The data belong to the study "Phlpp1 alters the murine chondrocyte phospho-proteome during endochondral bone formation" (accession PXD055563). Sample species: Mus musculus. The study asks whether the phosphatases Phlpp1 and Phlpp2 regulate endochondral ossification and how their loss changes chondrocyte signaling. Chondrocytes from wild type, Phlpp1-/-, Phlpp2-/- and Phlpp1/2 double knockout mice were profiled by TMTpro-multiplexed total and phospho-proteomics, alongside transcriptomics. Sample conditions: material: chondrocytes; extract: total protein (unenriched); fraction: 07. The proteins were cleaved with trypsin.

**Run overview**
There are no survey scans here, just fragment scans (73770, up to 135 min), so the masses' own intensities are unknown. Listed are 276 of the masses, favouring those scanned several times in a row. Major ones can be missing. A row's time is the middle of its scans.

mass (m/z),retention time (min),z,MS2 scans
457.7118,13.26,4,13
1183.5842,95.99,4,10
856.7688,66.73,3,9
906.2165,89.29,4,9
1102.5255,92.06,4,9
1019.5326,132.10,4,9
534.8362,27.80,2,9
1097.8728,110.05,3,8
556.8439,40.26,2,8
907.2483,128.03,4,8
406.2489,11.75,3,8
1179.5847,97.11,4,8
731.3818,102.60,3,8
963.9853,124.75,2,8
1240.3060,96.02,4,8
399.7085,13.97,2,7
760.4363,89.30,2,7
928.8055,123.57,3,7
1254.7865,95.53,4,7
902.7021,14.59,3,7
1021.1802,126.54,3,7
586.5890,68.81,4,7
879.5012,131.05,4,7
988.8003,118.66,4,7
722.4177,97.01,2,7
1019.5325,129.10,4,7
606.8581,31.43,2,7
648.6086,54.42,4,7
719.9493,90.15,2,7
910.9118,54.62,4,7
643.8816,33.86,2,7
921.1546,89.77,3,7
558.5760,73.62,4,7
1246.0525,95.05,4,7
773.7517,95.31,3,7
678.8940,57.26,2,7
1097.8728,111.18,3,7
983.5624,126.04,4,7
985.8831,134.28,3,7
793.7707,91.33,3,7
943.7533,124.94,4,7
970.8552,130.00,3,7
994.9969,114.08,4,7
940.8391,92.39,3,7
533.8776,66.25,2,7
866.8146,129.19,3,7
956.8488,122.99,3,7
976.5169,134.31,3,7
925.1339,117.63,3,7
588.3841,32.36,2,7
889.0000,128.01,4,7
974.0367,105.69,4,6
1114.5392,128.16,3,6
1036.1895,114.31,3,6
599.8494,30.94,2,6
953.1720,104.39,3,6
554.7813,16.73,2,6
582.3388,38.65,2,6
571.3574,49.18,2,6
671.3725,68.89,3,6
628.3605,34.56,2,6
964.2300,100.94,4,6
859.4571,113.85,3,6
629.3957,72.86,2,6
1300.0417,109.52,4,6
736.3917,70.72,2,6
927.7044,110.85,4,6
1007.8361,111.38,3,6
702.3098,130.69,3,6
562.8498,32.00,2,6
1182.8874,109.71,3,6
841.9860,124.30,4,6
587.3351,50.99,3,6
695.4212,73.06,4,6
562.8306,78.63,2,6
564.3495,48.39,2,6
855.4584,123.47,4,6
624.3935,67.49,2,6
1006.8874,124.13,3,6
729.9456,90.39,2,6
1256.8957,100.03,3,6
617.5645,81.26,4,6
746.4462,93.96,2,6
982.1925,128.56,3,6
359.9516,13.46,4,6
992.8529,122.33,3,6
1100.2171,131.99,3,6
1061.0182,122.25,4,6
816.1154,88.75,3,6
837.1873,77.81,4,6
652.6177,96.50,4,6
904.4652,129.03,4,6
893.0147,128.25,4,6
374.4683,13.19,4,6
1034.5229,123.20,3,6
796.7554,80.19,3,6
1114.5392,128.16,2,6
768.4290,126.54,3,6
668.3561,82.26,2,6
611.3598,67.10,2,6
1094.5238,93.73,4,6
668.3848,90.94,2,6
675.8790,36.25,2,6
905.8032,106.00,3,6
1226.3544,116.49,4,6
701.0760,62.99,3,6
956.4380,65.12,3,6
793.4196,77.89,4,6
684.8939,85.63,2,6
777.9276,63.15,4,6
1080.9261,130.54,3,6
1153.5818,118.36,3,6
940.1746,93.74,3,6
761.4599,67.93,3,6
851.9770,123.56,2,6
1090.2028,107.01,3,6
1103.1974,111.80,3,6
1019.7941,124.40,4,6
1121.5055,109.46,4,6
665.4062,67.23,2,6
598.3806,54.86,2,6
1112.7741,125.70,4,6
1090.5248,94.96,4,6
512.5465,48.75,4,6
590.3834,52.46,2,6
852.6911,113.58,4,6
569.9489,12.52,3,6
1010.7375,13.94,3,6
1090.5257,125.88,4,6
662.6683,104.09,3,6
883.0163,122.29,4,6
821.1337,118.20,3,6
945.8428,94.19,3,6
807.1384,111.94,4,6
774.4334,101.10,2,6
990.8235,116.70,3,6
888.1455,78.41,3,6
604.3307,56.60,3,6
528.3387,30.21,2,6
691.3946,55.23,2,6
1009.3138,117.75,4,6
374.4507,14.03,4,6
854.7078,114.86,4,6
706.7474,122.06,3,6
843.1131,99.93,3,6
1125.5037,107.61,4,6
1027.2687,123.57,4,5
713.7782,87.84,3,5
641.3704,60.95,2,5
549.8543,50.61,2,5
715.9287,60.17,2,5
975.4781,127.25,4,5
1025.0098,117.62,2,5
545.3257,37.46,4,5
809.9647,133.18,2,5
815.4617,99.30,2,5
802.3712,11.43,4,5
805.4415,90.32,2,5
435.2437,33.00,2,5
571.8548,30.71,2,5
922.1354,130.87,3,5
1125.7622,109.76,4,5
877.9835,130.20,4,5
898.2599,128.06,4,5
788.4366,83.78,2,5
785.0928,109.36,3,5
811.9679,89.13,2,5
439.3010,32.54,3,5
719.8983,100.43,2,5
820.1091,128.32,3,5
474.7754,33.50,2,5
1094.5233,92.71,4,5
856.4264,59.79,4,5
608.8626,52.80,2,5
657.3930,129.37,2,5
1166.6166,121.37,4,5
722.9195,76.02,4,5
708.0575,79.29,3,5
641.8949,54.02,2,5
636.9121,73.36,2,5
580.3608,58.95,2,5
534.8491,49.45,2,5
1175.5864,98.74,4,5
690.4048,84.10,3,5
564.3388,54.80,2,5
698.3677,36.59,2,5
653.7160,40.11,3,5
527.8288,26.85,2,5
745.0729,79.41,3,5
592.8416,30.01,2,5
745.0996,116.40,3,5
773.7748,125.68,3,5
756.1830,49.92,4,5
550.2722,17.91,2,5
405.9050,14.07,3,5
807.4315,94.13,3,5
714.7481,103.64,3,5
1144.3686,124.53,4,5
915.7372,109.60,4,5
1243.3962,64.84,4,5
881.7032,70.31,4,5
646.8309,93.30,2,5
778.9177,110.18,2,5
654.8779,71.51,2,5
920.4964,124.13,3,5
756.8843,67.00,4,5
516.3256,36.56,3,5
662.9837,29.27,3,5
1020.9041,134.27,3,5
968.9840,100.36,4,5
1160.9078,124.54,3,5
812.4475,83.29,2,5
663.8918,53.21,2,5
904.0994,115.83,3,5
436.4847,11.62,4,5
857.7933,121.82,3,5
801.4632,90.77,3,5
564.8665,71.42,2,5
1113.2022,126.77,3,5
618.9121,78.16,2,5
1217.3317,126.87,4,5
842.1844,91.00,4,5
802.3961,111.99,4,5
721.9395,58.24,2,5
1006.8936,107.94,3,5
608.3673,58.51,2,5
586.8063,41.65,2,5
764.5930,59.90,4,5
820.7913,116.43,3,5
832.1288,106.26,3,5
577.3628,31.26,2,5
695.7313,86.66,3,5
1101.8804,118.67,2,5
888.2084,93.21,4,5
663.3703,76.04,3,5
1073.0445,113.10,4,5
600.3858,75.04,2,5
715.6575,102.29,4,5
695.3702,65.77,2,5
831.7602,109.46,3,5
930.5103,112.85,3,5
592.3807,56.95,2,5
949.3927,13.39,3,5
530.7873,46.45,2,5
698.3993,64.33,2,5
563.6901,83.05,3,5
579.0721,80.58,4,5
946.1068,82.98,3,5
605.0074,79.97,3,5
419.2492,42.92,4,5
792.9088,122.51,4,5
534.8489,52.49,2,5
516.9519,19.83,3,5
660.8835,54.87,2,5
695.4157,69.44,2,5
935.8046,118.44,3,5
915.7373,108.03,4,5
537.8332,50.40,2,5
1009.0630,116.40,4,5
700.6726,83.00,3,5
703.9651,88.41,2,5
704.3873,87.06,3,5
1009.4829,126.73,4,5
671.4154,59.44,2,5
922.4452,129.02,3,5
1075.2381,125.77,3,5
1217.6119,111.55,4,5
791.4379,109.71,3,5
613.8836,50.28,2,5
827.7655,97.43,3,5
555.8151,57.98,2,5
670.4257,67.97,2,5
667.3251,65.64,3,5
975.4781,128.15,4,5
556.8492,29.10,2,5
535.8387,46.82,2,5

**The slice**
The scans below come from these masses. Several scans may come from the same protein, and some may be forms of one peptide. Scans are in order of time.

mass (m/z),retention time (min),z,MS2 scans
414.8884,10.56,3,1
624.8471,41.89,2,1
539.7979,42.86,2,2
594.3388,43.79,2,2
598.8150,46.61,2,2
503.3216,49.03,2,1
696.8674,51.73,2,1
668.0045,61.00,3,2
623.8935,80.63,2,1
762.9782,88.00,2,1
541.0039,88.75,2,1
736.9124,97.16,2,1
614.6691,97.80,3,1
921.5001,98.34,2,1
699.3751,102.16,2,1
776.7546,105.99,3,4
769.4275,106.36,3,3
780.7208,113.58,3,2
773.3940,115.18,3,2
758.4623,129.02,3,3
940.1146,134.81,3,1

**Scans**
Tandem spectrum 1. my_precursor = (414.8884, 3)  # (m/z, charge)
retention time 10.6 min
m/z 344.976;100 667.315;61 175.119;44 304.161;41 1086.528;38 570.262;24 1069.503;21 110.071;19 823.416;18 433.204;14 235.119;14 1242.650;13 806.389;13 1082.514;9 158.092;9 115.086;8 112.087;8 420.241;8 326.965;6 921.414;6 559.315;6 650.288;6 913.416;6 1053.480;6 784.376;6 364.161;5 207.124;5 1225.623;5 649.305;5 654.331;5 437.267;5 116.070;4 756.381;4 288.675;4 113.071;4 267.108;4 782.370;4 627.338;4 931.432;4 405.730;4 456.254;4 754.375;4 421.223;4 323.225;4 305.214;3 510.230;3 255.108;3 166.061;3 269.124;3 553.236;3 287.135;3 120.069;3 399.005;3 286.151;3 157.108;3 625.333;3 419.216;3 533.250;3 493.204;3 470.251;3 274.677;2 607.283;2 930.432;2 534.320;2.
Fragment matches:
  667.315 y5
  175.119 y1
  304.161 y2
  570.262 y4
  110.071 immonium H
  823.416 y6
  433.204 y3
  235.119 int PH
  1242.650 parent
  806.389 y6-17
  158.092 y1-17
  112.087 immonium R-17
  420.241 b1
  559.315 b2-17
  650.288 y5-17
  364.161 int PHE
  207.124 int PH-28
  649.305 y5-18
  288.675 b2(2+)
  267.108 int HE
  405.730 b4(2+)
  305.214 intact tag
  553.236 y4-17
  287.135 y2-17
  286.151 y2-18
  157.108 y1-18
  493.204 int PHEE
  470.251 b5(2+)
Likeliest peptide: [TMTpro]-DRPHEER (0.99)
Source protein: Core-binding factor subunit beta (Cbfb, Q08024) (or a close relative)

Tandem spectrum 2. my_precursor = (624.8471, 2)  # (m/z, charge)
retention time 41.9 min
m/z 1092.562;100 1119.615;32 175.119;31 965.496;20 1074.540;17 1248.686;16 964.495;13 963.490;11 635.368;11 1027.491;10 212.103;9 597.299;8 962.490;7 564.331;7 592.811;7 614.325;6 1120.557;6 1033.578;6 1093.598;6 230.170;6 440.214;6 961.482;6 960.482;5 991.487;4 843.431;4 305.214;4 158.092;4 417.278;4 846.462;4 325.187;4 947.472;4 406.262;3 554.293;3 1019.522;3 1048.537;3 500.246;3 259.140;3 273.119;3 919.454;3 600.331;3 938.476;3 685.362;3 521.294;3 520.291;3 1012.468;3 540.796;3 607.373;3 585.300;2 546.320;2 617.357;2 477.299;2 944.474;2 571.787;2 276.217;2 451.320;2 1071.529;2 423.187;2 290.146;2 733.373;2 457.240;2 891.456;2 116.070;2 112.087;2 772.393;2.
Fragment matches:
  175.119 y1
  1248.686 parent
  635.368 b4
  597.299 y5-17
  564.331 b3
  614.325 y5
  440.214 int PNLD
  843.431 y8
  305.214 intact tag
  158.092 y1-17
  846.462 b6
  325.187 int PNL
  406.262 b1
  500.246 y4-17
  259.140 y4(2+)
  273.119 y2-17
  685.362 y6
  607.373 a4
  546.320 b3-18
  617.357 b4-18
  477.299 b2
  290.146 y2
  112.087 immonium R-17
  772.393 y7
Likeliest peptide: [TMTpro]-TASAPNLDR (0.99)
Source protein: a variant or close relative of Liprin-beta-1 (Ppfibp1, Q8C8U0)

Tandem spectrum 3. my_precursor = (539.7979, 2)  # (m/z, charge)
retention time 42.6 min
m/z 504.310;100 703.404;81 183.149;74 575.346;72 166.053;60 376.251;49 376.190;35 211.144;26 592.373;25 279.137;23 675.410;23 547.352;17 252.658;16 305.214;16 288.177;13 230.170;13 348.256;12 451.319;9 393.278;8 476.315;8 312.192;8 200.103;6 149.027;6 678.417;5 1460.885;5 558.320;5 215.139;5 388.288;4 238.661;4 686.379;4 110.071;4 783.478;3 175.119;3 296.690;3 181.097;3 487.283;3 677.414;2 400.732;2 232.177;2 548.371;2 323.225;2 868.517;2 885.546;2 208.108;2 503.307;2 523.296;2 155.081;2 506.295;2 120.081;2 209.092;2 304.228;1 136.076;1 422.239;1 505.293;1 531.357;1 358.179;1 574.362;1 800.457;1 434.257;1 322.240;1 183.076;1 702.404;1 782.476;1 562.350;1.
Fragment matches:
  504.310 b2
  703.404 b4
  183.149 int PI-28
  575.346 b3
  166.053 y1
  376.251 b1
  376.190 y3
  211.144 int PI
  279.137 y2
  675.410 a4
  547.352 a3
  305.214 intact tag
  348.256 a1
  476.315 a2
  312.192 y3-64
  200.103 int QA
  558.320 b3-17
  215.139 y2-64
  686.379 b4-17
  487.283 b2-17
  358.179 y3-18
  800.457 b5
Likeliest peptide: [TMTpro]-AQAQPIM[Oxidation] (0.99)
Source protein: ATP synthase peripheral stalk subunit b, mitochondrial (Atp5pb, Q9CQQ7)

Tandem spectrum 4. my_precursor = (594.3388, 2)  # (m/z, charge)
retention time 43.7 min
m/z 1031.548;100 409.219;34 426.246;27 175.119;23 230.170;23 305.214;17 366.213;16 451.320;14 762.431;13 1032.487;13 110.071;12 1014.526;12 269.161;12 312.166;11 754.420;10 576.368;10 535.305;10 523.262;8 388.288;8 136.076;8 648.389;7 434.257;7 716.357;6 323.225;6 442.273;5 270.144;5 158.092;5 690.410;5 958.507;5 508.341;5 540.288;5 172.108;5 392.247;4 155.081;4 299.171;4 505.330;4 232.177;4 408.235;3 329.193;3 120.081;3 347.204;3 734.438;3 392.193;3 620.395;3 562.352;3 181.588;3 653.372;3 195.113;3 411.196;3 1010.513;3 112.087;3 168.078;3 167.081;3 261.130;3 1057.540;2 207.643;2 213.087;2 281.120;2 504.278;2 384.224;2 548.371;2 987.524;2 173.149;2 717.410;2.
Fragment matches:
  409.219 y4-17
  426.246 y4
  175.119 y1
  305.214 intact tag
  762.431 b4
  312.166 y3-17
  754.420 y7
  535.305 b2
  523.262 y5-17
  648.389 b3
  434.257 b1
  158.092 y1-17
  540.288 y5
  408.235 y4-18
  329.193 y3
  734.438 a4
  620.395 a3
  653.372 y6
  112.087 immonium R-17
Likeliest peptide: [TMTpro]-ETLNPPGR (0.99)
Source protein: Ribosomal oxygenase 1 (Riox1, Q9JJF3)

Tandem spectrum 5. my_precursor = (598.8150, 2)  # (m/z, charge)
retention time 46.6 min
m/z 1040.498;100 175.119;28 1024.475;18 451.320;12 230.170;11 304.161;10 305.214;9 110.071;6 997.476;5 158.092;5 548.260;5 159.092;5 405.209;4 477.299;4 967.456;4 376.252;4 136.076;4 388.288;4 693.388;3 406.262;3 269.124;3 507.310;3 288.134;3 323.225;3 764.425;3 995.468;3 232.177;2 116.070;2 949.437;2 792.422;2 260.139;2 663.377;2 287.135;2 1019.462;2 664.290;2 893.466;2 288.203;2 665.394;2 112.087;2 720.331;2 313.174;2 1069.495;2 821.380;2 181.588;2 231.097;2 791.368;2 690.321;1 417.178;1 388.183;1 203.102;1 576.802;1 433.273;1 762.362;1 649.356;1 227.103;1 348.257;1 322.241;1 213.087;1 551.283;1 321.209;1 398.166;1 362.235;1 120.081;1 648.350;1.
Fragment matches:
  175.119 y1
  304.161 y2
  305.214 intact tag
  158.092 y1-17
  159.092 immonium W
  405.209 y3
  477.299 b2
  376.252 b1
  792.422 b4
  663.377 b3
  287.135 y2-17
  893.466 b5
  112.087 immonium R-17
  720.331 y5
  821.380 y6
  417.178 int TWE
  388.183 y3-17
  348.257 a1
Likeliest peptide: [TMTpro]-ATWETER (0.99)
Source protein: Microtubule cross-linking factor 2 (Mtcl2, E1U8D0)
Further peaks fit a co-eluting peptide: [TMTpro]-TTWAEER [z=2] - b2 507.310, y5 690.321, b3 693.388, b4 764.425, y6 791.368

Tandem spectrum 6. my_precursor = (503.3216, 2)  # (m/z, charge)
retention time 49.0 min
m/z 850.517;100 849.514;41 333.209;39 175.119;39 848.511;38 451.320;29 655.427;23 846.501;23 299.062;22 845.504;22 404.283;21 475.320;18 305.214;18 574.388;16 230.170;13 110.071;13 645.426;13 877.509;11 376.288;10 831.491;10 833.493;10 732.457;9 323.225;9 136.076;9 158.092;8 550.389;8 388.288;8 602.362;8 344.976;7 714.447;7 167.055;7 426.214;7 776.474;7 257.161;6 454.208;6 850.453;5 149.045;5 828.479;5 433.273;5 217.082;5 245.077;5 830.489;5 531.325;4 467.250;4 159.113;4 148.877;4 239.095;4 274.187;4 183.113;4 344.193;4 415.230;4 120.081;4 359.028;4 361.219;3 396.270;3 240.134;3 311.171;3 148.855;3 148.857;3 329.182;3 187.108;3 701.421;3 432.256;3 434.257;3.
Fragment matches:
  175.119 y1
  404.283 b1
  475.320 b2
  305.214 intact tag
  574.388 b3
  645.426 b4
  376.288 a1
  732.457 b5
  158.092 y1-17
  602.362 y6
  714.447 b5-18
  257.161 y2-17
  531.325 y5
  274.187 y2
  344.193 y3-17
  415.230 y4-17
  361.219 y3
  329.182 int AVAS
  432.256 y4
Likeliest peptide: [TMTpro]-VAVASVR (0.99)
Source protein: Ribosomal oxygenase 1 (Riox1, Q9JJF3)

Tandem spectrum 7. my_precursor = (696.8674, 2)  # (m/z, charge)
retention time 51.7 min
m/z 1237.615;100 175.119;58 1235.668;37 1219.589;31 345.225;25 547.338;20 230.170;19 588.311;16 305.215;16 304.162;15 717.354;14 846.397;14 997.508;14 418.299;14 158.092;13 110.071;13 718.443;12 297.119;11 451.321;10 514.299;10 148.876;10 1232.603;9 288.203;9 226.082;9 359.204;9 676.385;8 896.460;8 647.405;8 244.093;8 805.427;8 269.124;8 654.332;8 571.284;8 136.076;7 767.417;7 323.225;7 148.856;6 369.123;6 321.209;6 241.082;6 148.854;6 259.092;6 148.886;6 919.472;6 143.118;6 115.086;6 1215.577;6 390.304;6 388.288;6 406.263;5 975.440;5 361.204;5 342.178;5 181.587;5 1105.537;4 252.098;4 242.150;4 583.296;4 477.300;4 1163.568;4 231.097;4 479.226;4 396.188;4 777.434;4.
Fragment matches:
  175.119 y1
  345.225 y3
  547.338 b2
  588.311 y5
  305.215 intact tag
  717.354 y6
  846.397 y7
  418.299 b1
  158.092 y1-17
  288.203 y2
  676.385 b3
  805.427 b4
  571.284 y5-17
  919.472 b5
  390.304 a1
  975.440 y8
  1105.537 b7
  777.434 a4
Likeliest peptide: [TMTpro]-LEEENEGLR (0.99)
Source protein: Microtubule cross-linking factor 2 (Mtcl2, E1U8D0)

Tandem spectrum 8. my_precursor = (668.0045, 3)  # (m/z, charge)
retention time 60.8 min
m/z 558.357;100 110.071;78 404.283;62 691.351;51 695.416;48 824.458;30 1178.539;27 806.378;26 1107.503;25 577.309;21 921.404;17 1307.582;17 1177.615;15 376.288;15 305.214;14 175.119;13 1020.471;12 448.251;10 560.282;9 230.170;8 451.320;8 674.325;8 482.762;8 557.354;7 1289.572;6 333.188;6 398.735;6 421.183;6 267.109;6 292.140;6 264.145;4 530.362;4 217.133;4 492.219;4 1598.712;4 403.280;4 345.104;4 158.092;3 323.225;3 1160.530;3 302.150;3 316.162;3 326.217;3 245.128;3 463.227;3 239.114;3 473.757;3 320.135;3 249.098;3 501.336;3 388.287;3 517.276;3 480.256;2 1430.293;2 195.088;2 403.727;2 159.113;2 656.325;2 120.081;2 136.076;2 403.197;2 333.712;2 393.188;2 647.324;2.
Fragment matches:
  558.357 b3
  110.071 immonium H
  404.283 b1
  691.351 y6
  695.416 b4
  824.458 b5
  1178.539 y11
  806.378 y7
  1107.503 y10
  577.309 y5
  921.404 y8
  1307.582 y12
  376.288 a1
  305.214 intact tag
  175.119 y1
  1020.471 y9
  448.251 b6(2+)
  560.282 y5-17
  674.325 y6-17
  482.762 b7-18(2+)
  1289.572 y12-18
  333.188 y3
  421.183 int PGHE
  267.109 int HE
  292.140 int PGH
  530.362 a3
  217.133 int PF-28
  492.219 int PGHEA
  1598.712 y15
  345.104 int DDN
  158.092 y1-17
  1160.530 y11-18
  302.150 int PFG
  316.162 y3-17
  245.128 int PF
  463.227 y4-17
  239.114 int HE-28
  249.098 int HE-18
  501.336 b2
  480.256 y4
  195.088 int GH
  403.727 b5-18(2+)
  656.325 b10(2+)
  120.081 immonium F
  403.197 int PFGT
  647.324 b10-18(2+)
Likeliest peptide: [TMTpro]-VPGHEASVDDNPFGTR (0.99)
Source protein: Liprin-beta-1 (Ppfibp1, Q8C8U0)

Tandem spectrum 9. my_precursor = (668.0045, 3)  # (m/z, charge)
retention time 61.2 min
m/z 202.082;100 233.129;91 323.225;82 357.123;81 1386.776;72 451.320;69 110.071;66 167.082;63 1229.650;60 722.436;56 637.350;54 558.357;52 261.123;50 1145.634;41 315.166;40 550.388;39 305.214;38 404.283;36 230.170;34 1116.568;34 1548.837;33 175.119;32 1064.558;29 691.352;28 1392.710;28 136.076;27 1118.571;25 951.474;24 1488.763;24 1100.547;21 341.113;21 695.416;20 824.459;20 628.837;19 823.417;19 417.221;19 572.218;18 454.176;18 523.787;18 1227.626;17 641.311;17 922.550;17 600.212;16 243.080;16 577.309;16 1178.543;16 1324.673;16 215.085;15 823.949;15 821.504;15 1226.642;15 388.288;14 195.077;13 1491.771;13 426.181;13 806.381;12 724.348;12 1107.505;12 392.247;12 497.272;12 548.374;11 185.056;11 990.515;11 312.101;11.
The same precursor as scan 8 and at about the same time. The peaks in common include scan 8's b4, b5, y1, y5, y6, y7, y10 and y11.
Fragment matches:
  110.071 immonium H
  558.357 b3
  305.214 intact tag
  404.283 b1
  175.119 y1
  691.352 y6
  695.416 b4
  824.459 b5
  577.309 y5
  1178.543 y11
  806.381 y7
  1107.505 y10
Likeliest peptide: [TMTpro]-VPGHEASVDDNPFGTR (0.99)
Source protein: Liprin-beta-1 (Ppfibp1, Q8C8U0)

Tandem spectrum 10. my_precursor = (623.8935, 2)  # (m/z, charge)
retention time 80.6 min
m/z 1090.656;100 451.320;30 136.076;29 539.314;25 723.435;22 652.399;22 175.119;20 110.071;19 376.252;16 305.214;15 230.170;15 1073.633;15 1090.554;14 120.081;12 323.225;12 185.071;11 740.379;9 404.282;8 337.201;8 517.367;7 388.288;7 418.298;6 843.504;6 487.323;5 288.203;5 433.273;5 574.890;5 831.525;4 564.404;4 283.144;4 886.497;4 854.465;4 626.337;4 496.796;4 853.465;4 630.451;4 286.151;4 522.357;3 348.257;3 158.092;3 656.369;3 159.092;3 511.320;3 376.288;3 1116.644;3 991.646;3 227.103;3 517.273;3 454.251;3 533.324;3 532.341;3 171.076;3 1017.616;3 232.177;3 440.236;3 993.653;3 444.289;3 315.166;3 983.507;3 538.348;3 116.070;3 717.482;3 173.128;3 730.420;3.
Fragment matches:
  175.119 y1
  305.214 intact tag
  404.282 b1
  517.367 b2
  843.504 y7
  831.525 b5
  630.451 b3
  286.151 y2-17
  158.092 y1-17
  376.288 a1
  717.482 b4
  730.420 y6
Likeliest peptide: [TMTpro]-VLLSNLQR (0.90)
Source protein: Microtubule cross-linking factor 2 (Mtcl2, E1U8D0)

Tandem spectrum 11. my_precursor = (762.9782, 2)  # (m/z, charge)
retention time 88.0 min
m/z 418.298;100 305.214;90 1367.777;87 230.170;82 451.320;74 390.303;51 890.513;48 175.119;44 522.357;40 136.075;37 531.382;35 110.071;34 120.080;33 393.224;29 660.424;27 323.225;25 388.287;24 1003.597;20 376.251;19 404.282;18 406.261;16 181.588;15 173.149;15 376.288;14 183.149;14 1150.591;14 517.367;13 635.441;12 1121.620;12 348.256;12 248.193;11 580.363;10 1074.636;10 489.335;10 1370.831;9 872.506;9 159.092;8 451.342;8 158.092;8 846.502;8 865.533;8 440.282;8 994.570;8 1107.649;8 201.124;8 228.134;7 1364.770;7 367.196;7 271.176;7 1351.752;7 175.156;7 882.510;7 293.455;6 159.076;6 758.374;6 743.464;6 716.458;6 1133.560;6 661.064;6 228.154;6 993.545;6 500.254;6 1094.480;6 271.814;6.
Fragment matches:
  418.298 b1
  305.214 intact tag
  451.320 y1
  390.303 a1
  890.513 b5
  522.357 y2
  531.382 b2
  660.424 b3
  1003.597 b6
  635.441 y3
  1074.636 b7
  872.506 b5-18
  865.533 y5
  994.570 y6
  1107.649 y7
  743.464 b4-18
Likeliest peptide: [TMTpro]-LIETELAK[TMTpro] (0.99)
Source protein: Microtubule cross-linking factor 2 (Mtcl2, E1U8D0)

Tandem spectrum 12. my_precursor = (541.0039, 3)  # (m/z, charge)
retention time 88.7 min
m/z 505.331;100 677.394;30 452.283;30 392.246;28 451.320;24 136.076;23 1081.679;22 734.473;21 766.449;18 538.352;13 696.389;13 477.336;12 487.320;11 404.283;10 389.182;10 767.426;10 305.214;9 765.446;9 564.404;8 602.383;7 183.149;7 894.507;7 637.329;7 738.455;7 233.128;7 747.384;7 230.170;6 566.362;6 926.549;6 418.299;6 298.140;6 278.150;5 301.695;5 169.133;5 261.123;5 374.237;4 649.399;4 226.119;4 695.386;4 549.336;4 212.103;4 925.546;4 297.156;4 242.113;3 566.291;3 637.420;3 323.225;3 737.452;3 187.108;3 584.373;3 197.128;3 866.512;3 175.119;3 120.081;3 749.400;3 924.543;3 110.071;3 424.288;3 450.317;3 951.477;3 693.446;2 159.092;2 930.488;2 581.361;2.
Fragment matches:
  677.394 b3
  452.283 b1
  451.320 y1
  734.473 y4
  538.352 y2
  305.214 intact tag
  649.399 a3
  549.336 b2
  637.420 y3
  120.081 immonium F
Likeliest peptide: [TMTpro]-FPQPIPVSK[TMTpro] (0.99)
Source protein: Mediator of RNA polymerase II transcription subunit 1 (Med1, Q925J9)

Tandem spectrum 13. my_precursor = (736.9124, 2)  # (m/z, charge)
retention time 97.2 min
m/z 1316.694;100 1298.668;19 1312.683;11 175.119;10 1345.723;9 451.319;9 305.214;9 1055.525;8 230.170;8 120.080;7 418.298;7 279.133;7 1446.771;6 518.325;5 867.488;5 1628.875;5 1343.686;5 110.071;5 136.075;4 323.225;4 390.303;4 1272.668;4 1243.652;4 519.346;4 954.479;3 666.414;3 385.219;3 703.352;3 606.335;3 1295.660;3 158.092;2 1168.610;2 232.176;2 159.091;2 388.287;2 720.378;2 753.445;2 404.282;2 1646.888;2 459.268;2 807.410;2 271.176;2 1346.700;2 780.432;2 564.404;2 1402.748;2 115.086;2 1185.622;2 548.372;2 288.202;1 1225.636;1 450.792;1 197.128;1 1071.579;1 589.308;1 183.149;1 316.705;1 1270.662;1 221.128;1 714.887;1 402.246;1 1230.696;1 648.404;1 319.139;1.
Fragment matches:
  175.119 y1
  305.214 intact tag
  1055.525 y9
  120.080 immonium F
  418.298 b1
  867.488 b5
  390.303 a1
  519.346 b2
  954.479 y8
  666.414 b3
  385.219 y3-17
  703.352 y6-17
  606.335 y5
  158.092 y1-17
  720.378 y6
  753.445 b4
  459.268 y4
  807.410 y7
  271.176 y2-17
  1185.622 b8
  288.202 y2
  1071.579 b7
  589.308 y5-17
  402.246 y3
  648.404 b3-18
  319.139 int NFG
Likeliest peptide: [TMTpro]-LTFSNFGNLR (0.99)
Source protein: Liprin-beta-1 (Ppfibp1, Q8C8U0)

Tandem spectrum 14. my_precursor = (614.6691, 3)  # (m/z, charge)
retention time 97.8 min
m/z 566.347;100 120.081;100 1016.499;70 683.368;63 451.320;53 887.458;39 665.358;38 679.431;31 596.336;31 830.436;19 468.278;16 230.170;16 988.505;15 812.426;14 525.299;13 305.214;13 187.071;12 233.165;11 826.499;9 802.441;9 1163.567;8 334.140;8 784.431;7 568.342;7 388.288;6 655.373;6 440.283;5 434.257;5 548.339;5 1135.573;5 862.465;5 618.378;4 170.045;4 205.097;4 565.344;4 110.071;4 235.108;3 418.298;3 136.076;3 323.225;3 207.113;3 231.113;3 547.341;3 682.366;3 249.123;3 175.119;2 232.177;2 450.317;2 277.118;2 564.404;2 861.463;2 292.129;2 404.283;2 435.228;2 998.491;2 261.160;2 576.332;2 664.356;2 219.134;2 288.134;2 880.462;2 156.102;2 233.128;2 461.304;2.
Fragment matches:
  566.347 y2
  120.081 immonium F
  1016.499 b7
  683.368 b4
  451.320 y1
  887.458 b6
  665.358 b4-18
  679.431 y3
  596.336 b3
  830.436 b5
  468.278 b1
  988.505 a7
  812.426 b5-18
  525.299 b2
  305.214 intact tag
  187.071 int GE
  233.165 int FI-28
  826.499 y4
  802.441 a5
  1163.567 b8
  334.140 int FGE
  568.342 a3
  655.373 a4
  440.283 a1
  548.339 y2-18
  1135.573 a8
  205.097 int FG
  235.108 int SF
  136.076 immonium Y
  207.113 int SF-28
  249.123 int EF-28
  277.118 int EF
  292.129 int SFG
  998.491 b7-18
  261.160 int FI
Likeliest peptide: [TMTpro]-YGASFGEFIDK[TMTpro] (0.99)
Source protein: ATP synthase peripheral stalk subunit b, mitochondrial (Atp5pb, Q9CQQ7)

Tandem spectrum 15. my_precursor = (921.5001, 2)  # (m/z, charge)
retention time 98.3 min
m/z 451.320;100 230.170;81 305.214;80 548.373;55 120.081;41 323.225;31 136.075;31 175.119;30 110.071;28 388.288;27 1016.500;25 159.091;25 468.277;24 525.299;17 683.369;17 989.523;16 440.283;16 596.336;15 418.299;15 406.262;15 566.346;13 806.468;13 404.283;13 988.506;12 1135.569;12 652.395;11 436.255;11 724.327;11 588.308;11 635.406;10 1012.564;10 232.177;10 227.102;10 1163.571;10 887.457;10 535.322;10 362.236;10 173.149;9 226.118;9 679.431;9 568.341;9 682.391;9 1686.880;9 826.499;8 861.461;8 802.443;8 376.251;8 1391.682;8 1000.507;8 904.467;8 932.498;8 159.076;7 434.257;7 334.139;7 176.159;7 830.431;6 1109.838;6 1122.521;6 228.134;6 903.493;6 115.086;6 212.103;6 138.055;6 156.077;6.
The same neutral mass as scan 14, in a different charge state. Recurring here: that scan's b5, b6, b7, b8, y1, y2, y3 and y4.
Fragment matches:
  451.320 y1
  305.214 intact tag
  120.081 immonium F
  136.075 immonium Y
  1016.500 b7
  468.277 b1
  525.299 b2
  683.369 b4
  440.283 a1
  596.336 b3
  566.346 y2
  988.506 a7
  1135.569 a8
  1012.564 y6
  1163.571 b8
  887.457 b6
  679.431 y3
  568.341 a3
  826.499 y4
  802.443 a5
  1391.682 b10
  334.139 int FGE
  830.431 b5
Likeliest peptide: [TMTpro]-YGASFGEFIDK[TMTpro] (0.99)
Source protein: ATP synthase peripheral stalk subunit b, mitochondrial (Atp5pb, Q9CQQ7)

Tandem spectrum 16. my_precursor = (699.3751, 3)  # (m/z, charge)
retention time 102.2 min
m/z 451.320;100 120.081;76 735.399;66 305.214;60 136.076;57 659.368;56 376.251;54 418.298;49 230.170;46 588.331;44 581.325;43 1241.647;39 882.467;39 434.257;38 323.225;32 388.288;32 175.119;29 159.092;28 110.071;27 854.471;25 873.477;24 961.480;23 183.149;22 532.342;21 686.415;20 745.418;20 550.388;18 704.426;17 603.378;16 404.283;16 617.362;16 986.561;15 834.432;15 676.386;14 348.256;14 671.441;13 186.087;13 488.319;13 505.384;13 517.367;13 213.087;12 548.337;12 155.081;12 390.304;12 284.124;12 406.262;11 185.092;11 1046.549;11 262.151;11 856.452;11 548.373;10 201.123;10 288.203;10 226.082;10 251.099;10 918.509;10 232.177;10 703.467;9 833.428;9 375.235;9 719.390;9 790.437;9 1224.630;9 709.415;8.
Fragment matches:
  305.214 intact tag
  418.298 b1
  175.119 y1
  873.477 y7
  532.342 b2
  686.415 b4-18
  745.418 y6
  704.426 b4
  603.378 b3
  617.362 y5
  986.561 y8
  488.319 y4
  390.304 a1
  262.151 y2
  856.452 y7-17
  375.235 y3
Likeliest peptide: [TMTpro]-LNATEEM[Oxidation]LQQELLSR at M+1 (0.99)
Source protein: Liprin-beta-1 (Ppfibp1, Q8C8U0)

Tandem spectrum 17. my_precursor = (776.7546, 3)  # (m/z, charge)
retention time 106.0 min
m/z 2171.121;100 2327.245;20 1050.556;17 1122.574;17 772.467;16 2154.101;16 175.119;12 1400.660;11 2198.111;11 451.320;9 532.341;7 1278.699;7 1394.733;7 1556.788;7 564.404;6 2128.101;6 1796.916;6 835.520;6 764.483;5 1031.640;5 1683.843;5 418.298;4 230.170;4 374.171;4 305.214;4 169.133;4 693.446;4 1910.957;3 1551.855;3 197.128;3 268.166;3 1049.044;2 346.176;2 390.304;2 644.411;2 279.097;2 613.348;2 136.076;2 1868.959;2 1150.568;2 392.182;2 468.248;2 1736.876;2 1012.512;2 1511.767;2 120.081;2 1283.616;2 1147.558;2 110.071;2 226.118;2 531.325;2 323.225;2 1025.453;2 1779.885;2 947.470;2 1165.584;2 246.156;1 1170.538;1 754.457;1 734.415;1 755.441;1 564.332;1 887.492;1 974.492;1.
Fragment matches:
  1050.556 y9
  772.467 y7
  175.119 y1
  532.341 b2
  1278.699 b9
  1556.788 b11
  1796.916 y16
  418.298 b1
  305.214 intact tag
  1910.957 y17
  390.304 a1
  644.411 y6
  136.076 immonium Y
  1868.959 b14
  1283.616 y11-17
  531.325 y5
  1779.885 y16-17
  947.470 y17-17(2+)
  246.156 y2
  1170.538 y10-17
  754.457 y7-18
  755.441 y7-17
  887.492 y8
Likeliest peptide: [TMTpro]-LNPQTGLIDYDQLALTAR with a sodium ion in place of a proton (+21.982 Da); the site is not settled (0.90)
Source protein: Serine hydroxymethyltransferase, mitochondrial (Shmt2, Q9CZN7)

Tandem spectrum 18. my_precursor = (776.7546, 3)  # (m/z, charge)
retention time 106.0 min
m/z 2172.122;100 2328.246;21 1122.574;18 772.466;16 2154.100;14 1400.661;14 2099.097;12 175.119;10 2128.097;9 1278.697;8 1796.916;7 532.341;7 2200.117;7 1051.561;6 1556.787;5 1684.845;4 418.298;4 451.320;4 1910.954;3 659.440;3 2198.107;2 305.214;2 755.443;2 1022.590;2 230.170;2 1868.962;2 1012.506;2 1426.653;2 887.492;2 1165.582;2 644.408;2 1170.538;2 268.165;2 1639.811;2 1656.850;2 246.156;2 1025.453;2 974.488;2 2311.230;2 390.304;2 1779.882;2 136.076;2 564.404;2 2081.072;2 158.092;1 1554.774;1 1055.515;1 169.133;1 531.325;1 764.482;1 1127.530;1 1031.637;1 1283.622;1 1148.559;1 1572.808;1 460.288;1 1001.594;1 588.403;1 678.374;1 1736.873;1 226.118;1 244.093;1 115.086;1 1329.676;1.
The same precursor as scan 17 and at about the same time. Shared peaks include that scan's y1, y2, y5, y6, y7, y8, y16 and y17.
Fragment matches:
  2328.246 parent
  772.466 y7
  175.119 y1
  1278.697 b9
  1796.916 y16
  532.341 b2
  1556.787 b11
  1684.845 b12
  418.298 b1
  1910.954 y17
  305.214 intact tag
  755.443 y7-17
  1868.962 b14
  887.492 y8
  644.408 y6
  1170.538 y10-17
  1656.850 a12
  246.156 y2
  390.304 a1
  1779.882 y16-17
  136.076 immonium Y
  158.092 y1-17
  1554.774 y14-17
  531.325 y5
  1283.622 y11-17
  460.288 y4
Likeliest peptide: [TMTpro]-LNPQTGLIDYDQLALTAR + a sodium ion in place of a proton (+21.982 Da) (site open) (0.90)
Source protein: Serine hydroxymethyltransferase, mitochondrial (Shmt2, Q9CZN7)

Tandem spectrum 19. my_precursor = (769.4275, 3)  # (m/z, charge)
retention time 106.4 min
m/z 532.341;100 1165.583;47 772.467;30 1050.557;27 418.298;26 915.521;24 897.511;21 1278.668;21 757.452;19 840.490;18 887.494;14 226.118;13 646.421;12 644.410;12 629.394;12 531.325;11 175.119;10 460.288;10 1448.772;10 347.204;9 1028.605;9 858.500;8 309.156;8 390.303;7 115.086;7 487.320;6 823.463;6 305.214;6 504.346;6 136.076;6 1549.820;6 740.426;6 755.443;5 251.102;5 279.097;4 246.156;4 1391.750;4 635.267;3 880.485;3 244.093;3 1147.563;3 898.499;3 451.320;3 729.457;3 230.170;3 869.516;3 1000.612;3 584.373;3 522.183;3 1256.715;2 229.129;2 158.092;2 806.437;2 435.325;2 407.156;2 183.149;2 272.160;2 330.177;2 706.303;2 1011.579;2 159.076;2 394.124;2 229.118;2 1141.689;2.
Relative to scan 17, this peptide measures about 21.98 Da lighter. The peaks in common include scan 17's b2, y1, y2, y5, y6, y7, y8 and y9. Moved by the same mass: scan 17's b9 to 1256.715.
Fragment matches:
  532.341 b2
  1165.583 y10
  772.467 y7
  1050.557 y9
  418.298 b1
  915.521 b6
  897.511 b6-18
  1278.668 y11
  757.452 b4
  840.490 b5-18
  887.494 y8
  226.118 int PQ
  644.410 y6
  629.394 b3
  531.325 y5
  175.119 y1
  460.288 y4
  1448.772 y13
  347.204 y3
  1028.605 b7
  858.500 b5
  390.303 a1
  305.214 intact tag
  504.346 a2
  136.076 immonium Y
  1549.820 y14
  740.426 b4-17
  755.443 y7-17
  251.102 int DY-28
  279.097 int DY
  246.156 y2
  1391.750 y12
  244.093 int DQ
  1147.563 y10-18
  898.499 b6-17
  729.457 a4
  1000.612 a7
  522.183 int DYDQ
  1256.715 b9
  229.129 y2-17
  158.092 y1-17
  407.156 int YDQ
  272.160 int TGL
  330.177 y3-17
  1011.579 b7-17
  159.076 int TG
  394.124 int DYD
  229.118 int ID
  1141.689 b8
Likeliest peptide: [TMTpro]-LNPQTGLIDYDQLALTAR (0.99)
Source protein: Serine hydroxymethyltransferase, mitochondrial (Shmt2, Q9CZN7)

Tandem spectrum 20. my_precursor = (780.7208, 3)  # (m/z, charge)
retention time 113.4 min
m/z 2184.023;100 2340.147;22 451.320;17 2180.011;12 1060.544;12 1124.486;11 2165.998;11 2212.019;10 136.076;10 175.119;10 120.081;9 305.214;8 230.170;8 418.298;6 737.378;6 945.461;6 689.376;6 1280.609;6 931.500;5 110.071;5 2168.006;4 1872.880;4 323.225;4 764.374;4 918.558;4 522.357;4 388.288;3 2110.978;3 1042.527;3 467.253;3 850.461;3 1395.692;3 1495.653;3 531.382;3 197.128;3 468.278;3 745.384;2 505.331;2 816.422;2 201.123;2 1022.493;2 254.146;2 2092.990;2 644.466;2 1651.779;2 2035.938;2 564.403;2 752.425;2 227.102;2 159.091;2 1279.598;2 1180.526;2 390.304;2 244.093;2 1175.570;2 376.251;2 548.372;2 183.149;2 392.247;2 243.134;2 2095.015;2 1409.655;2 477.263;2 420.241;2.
Fragment matches:
  2340.147 parent
  1060.544 y8
  136.076 immonium Y
  175.119 y1
  305.214 intact tag
  945.461 b6
  689.376 y5
  1280.609 b9
  931.500 y7
  1872.880 y16
  1042.527 y8-18
  1395.692 y11
  468.278 b1
  745.384 b4
  816.422 b5
  1651.779 b12
  1279.598 y10-17
  1180.526 y9-17
  1409.655 b10
Likeliest peptide: [TMTpro]-YYGGAEVVDEIELLC[Carbamidomethyl]QR plus a sodium ion in place of a proton (+21.982 Da), site not determined (0.90)
Source protein: Serine hydroxymethyltransferase, mitochondrial (Shmt2, Q9CZN7)

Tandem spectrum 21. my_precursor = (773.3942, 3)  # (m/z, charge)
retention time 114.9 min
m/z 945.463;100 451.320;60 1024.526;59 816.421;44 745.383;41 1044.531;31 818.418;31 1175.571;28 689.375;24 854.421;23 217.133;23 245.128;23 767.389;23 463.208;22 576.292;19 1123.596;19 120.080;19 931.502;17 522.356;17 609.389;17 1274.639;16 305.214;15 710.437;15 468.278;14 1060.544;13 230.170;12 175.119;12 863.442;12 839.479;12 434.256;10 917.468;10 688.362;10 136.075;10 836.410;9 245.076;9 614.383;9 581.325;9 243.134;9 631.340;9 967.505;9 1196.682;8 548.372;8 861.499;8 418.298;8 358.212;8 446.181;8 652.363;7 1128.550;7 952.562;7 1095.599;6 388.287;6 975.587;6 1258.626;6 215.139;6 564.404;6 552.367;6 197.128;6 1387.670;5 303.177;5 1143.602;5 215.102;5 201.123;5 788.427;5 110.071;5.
Relative to scan 20, this peptide measures about 21.98 Da lighter. The peaks in common include that scan's b1, b4, b5, b6, y1, y5, y7 and y8. Moved by the same mass: that scan's b9 to 1258.626, b10 to 1387.670.
Fragment matches:
  945.463 b6
  816.421 b5
  745.383 b4
  1044.531 b7
  818.418 y6
  1175.571 y9
  689.375 y5
  767.389 parent-18(3+)
  463.208 y3
  576.292 y4
  931.502 y7
  1274.639 y10
  305.214 intact tag
  468.278 b1
  1060.544 y8
  175.119 y1
  917.468 a6
  688.362 b3
  136.075 immonium Y
  245.076 int DE
  243.134 int EI
  631.340 b2
  446.181 y3-17
  1258.626 b9
  215.139 int EI-28
  1387.670 b10
  303.177 y2
  1143.602 b8
  215.102 int VD
  788.427 a5
Likeliest peptide: [TMTpro]-YYGGAEVVDEIELLC[Carbamidomethyl]QR (0.99)
Source protein: Serine hydroxymethyltransferase, mitochondrial (Shmt2, Q9CZN7)
Further peaks fit a co-eluting peptide: [TMTpro]-EFADSLGVPFLETSAK[TMTpro] [z=3] - y1 451.320, y2 522.356, b2 581.325, y3 609.389, b3 652.363, y4 710.437, y5 839.479, b5 854.421, y6 952.562, b6 967.505, b7 1024.526, b8 1123.596, y8 1196.682

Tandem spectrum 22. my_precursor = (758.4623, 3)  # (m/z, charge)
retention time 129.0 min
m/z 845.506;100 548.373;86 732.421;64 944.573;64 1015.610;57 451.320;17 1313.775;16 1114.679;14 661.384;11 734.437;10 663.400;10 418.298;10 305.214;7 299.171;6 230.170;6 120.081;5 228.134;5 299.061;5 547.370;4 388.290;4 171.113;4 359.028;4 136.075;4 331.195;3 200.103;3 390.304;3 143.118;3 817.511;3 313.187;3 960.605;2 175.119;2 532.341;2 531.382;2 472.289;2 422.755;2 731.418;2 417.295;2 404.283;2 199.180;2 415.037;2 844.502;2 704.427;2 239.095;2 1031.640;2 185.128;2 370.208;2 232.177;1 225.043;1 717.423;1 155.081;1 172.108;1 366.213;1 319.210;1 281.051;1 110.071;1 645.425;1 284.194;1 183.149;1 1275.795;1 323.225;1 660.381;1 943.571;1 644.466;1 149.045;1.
Fragment matches:
  845.506 b5
  548.373 y2
  732.421 b4
  944.573 b6
  1015.610 b7
  451.320 y1
  1313.775 b10
  1114.679 b8
  661.384 b3
  734.437 y4
  663.400 y3
  418.298 b1
  305.214 intact tag
  299.171 int AVQ
  228.134 int VQ
  171.113 int VA
  200.103 int QA
  390.304 a1
  143.118 int VA-28
  817.511 a5
  313.187 int QAI
  960.605 y6
  532.341 b2
  472.289 y6-17(2+)
  704.427 a4
  1031.640 y7
  185.128 int AI
  370.208 int AVQA
  172.108 int QA-28
  943.571 y6-17
Likeliest peptide: [TMTpro]-INEAIVAVQAIIADPK[TMTpro] (0.99)
Source protein: RNA transcription, translation and transport factor protein (RTRAF, Q9CQE8)

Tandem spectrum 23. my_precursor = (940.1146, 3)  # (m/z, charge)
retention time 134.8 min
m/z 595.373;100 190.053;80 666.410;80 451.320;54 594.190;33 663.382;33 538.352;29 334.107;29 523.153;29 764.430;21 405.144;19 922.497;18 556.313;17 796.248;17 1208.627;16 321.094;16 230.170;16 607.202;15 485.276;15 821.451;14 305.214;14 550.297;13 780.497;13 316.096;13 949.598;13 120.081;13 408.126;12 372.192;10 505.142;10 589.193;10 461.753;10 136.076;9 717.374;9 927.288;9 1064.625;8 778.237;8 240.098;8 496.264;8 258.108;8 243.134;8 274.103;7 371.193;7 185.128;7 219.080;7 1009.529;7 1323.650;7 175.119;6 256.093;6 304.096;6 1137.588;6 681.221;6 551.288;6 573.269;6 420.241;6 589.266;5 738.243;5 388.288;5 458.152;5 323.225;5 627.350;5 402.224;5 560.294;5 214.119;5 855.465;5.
Fragment matches:
  595.373 y3
  190.053 b1
  666.410 y4
  451.320 y1
  594.190 b5
  538.352 y2
  334.107 int MSD
  523.153 b4
  405.144 int MSDA
  796.248 b7
  321.094 b2
  305.214 intact tag
  316.096 int MSD-18
  949.598 y7
  408.126 b3
  505.142 b4-18
  927.288 b8
  1064.625 y8
  778.237 b7-18
  240.098 int EQ-18
  258.108 int EQ
  243.134 int LE
  274.103 int SDA
  371.193 int LEQ
  185.128 int LA
  219.080 int MS
  256.093 int SDA-18
  304.096 int MDG
  681.221 b6
  214.119 int AAA
Likeliest peptide: [Acetyl]-M[Oxidation]MSDASDMLAAALEQMDGIIAGSK[TMTpro] (0.95)
Source protein: Liprin-beta-1 (Ppfibp1, Q8C8U0)

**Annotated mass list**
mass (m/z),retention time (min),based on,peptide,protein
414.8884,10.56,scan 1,[TMTpro]-DRPHEER,Cbfb (or a close relative)
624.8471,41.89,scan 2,[TMTpro]-TASAPNLDR,a variant or close relative of Ppfibp1
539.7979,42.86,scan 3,[TMTpro]-AQAQPIM[Oxidation],Atp5pb
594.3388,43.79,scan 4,[TMTpro]-ETLNPPGR,Riox1
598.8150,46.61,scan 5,[TMTpro]-ATWETER,Mtcl2
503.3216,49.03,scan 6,[TMTpro]-VAVASVR,Riox1
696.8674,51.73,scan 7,[TMTpro]-LEEENEGLR,Mtcl2
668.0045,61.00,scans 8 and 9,[TMTpro]-VPGHEASVDDNPFGTR,Ppfibp1
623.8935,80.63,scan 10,[TMTpro]-VLLSNLQR,Mtcl2
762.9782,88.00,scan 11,[TMTpro]-LIETELAK[TMTpro],Mtcl2
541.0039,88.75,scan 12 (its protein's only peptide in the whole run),[TMTpro]-FPQPIPVSK[TMTpro],Med1 (rests on one peptide)
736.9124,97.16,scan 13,[TMTpro]-LTFSNFGNLR,Ppfibp1
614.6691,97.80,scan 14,[TMTpro]-YGASFGEFIDK[TMTpro],Atp5pb
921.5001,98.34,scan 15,[TMTpro]-YGASFGEFIDK[TMTpro],Atp5pb
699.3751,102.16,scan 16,[TMTpro]-LNATEEM[Oxidation]LQQELLSR at M+1,Ppfibp1
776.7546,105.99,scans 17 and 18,"[TMTpro]-LNPQTGLIDYDQLALTAR plus a sodium ion in place of a proton (+21.982 Da), site not determined",Shmt2
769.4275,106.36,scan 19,[TMTpro]-LNPQTGLIDYDQLALTAR,Shmt2
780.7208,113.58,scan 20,"[TMTpro]-YYGGAEVVDEIELLC[Carbamidomethyl]QR, carrying a sodium ion in place of a proton (+21.982 Da) at an undetermined site",Shmt2
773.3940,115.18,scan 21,[TMTpro]-YYGGAEVVDEIELLC[Carbamidomethyl]QR,Shmt2
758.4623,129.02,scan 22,[TMTpro]-INEAIVAVQAIIADPK[TMTpro],RTRAF
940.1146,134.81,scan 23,[Acetyl]-M[Oxidation]MSDASDMLAAALEQMDGIIAGSK[TMTpro],Ppfibp1

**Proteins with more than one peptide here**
- Scans 2, 8, 9, 13, 16 and 23: 5 peptides of Liprin-beta-1 (Ppfibp1, Q8C8U0) or of its close relatives.
- Scans 3, 14 and 15: 2 peptides of ATP synthase peripheral stalk subunit b, mitochondrial (Atp5pb, Q9CQQ7). These scans cover residues 116-126 and 250-256 of its 256 residues.
- Scans 4 and 6: 2 peptides of Ribosomal oxygenase 1 (Riox1, Q9JJF3). These scans cover residues 72-78 and 235-242 of its 603 residues.
- Scans 5, 7, 10 and 11: 4 peptides of Microtubule cross-linking factor 2 (Mtcl2, E1U8D0). These scans cover residues 325-333, 336-343, 592-599 and 1010-1016 of its 1654 residues.
- Scans 17, 18, 19, 20 and 21: 2 peptides of Serine hydroxymethyltransferase, mitochondrial (Shmt2, Q9CZN7). These scans cover residues 105-121 and 197-214 of its 504 residues.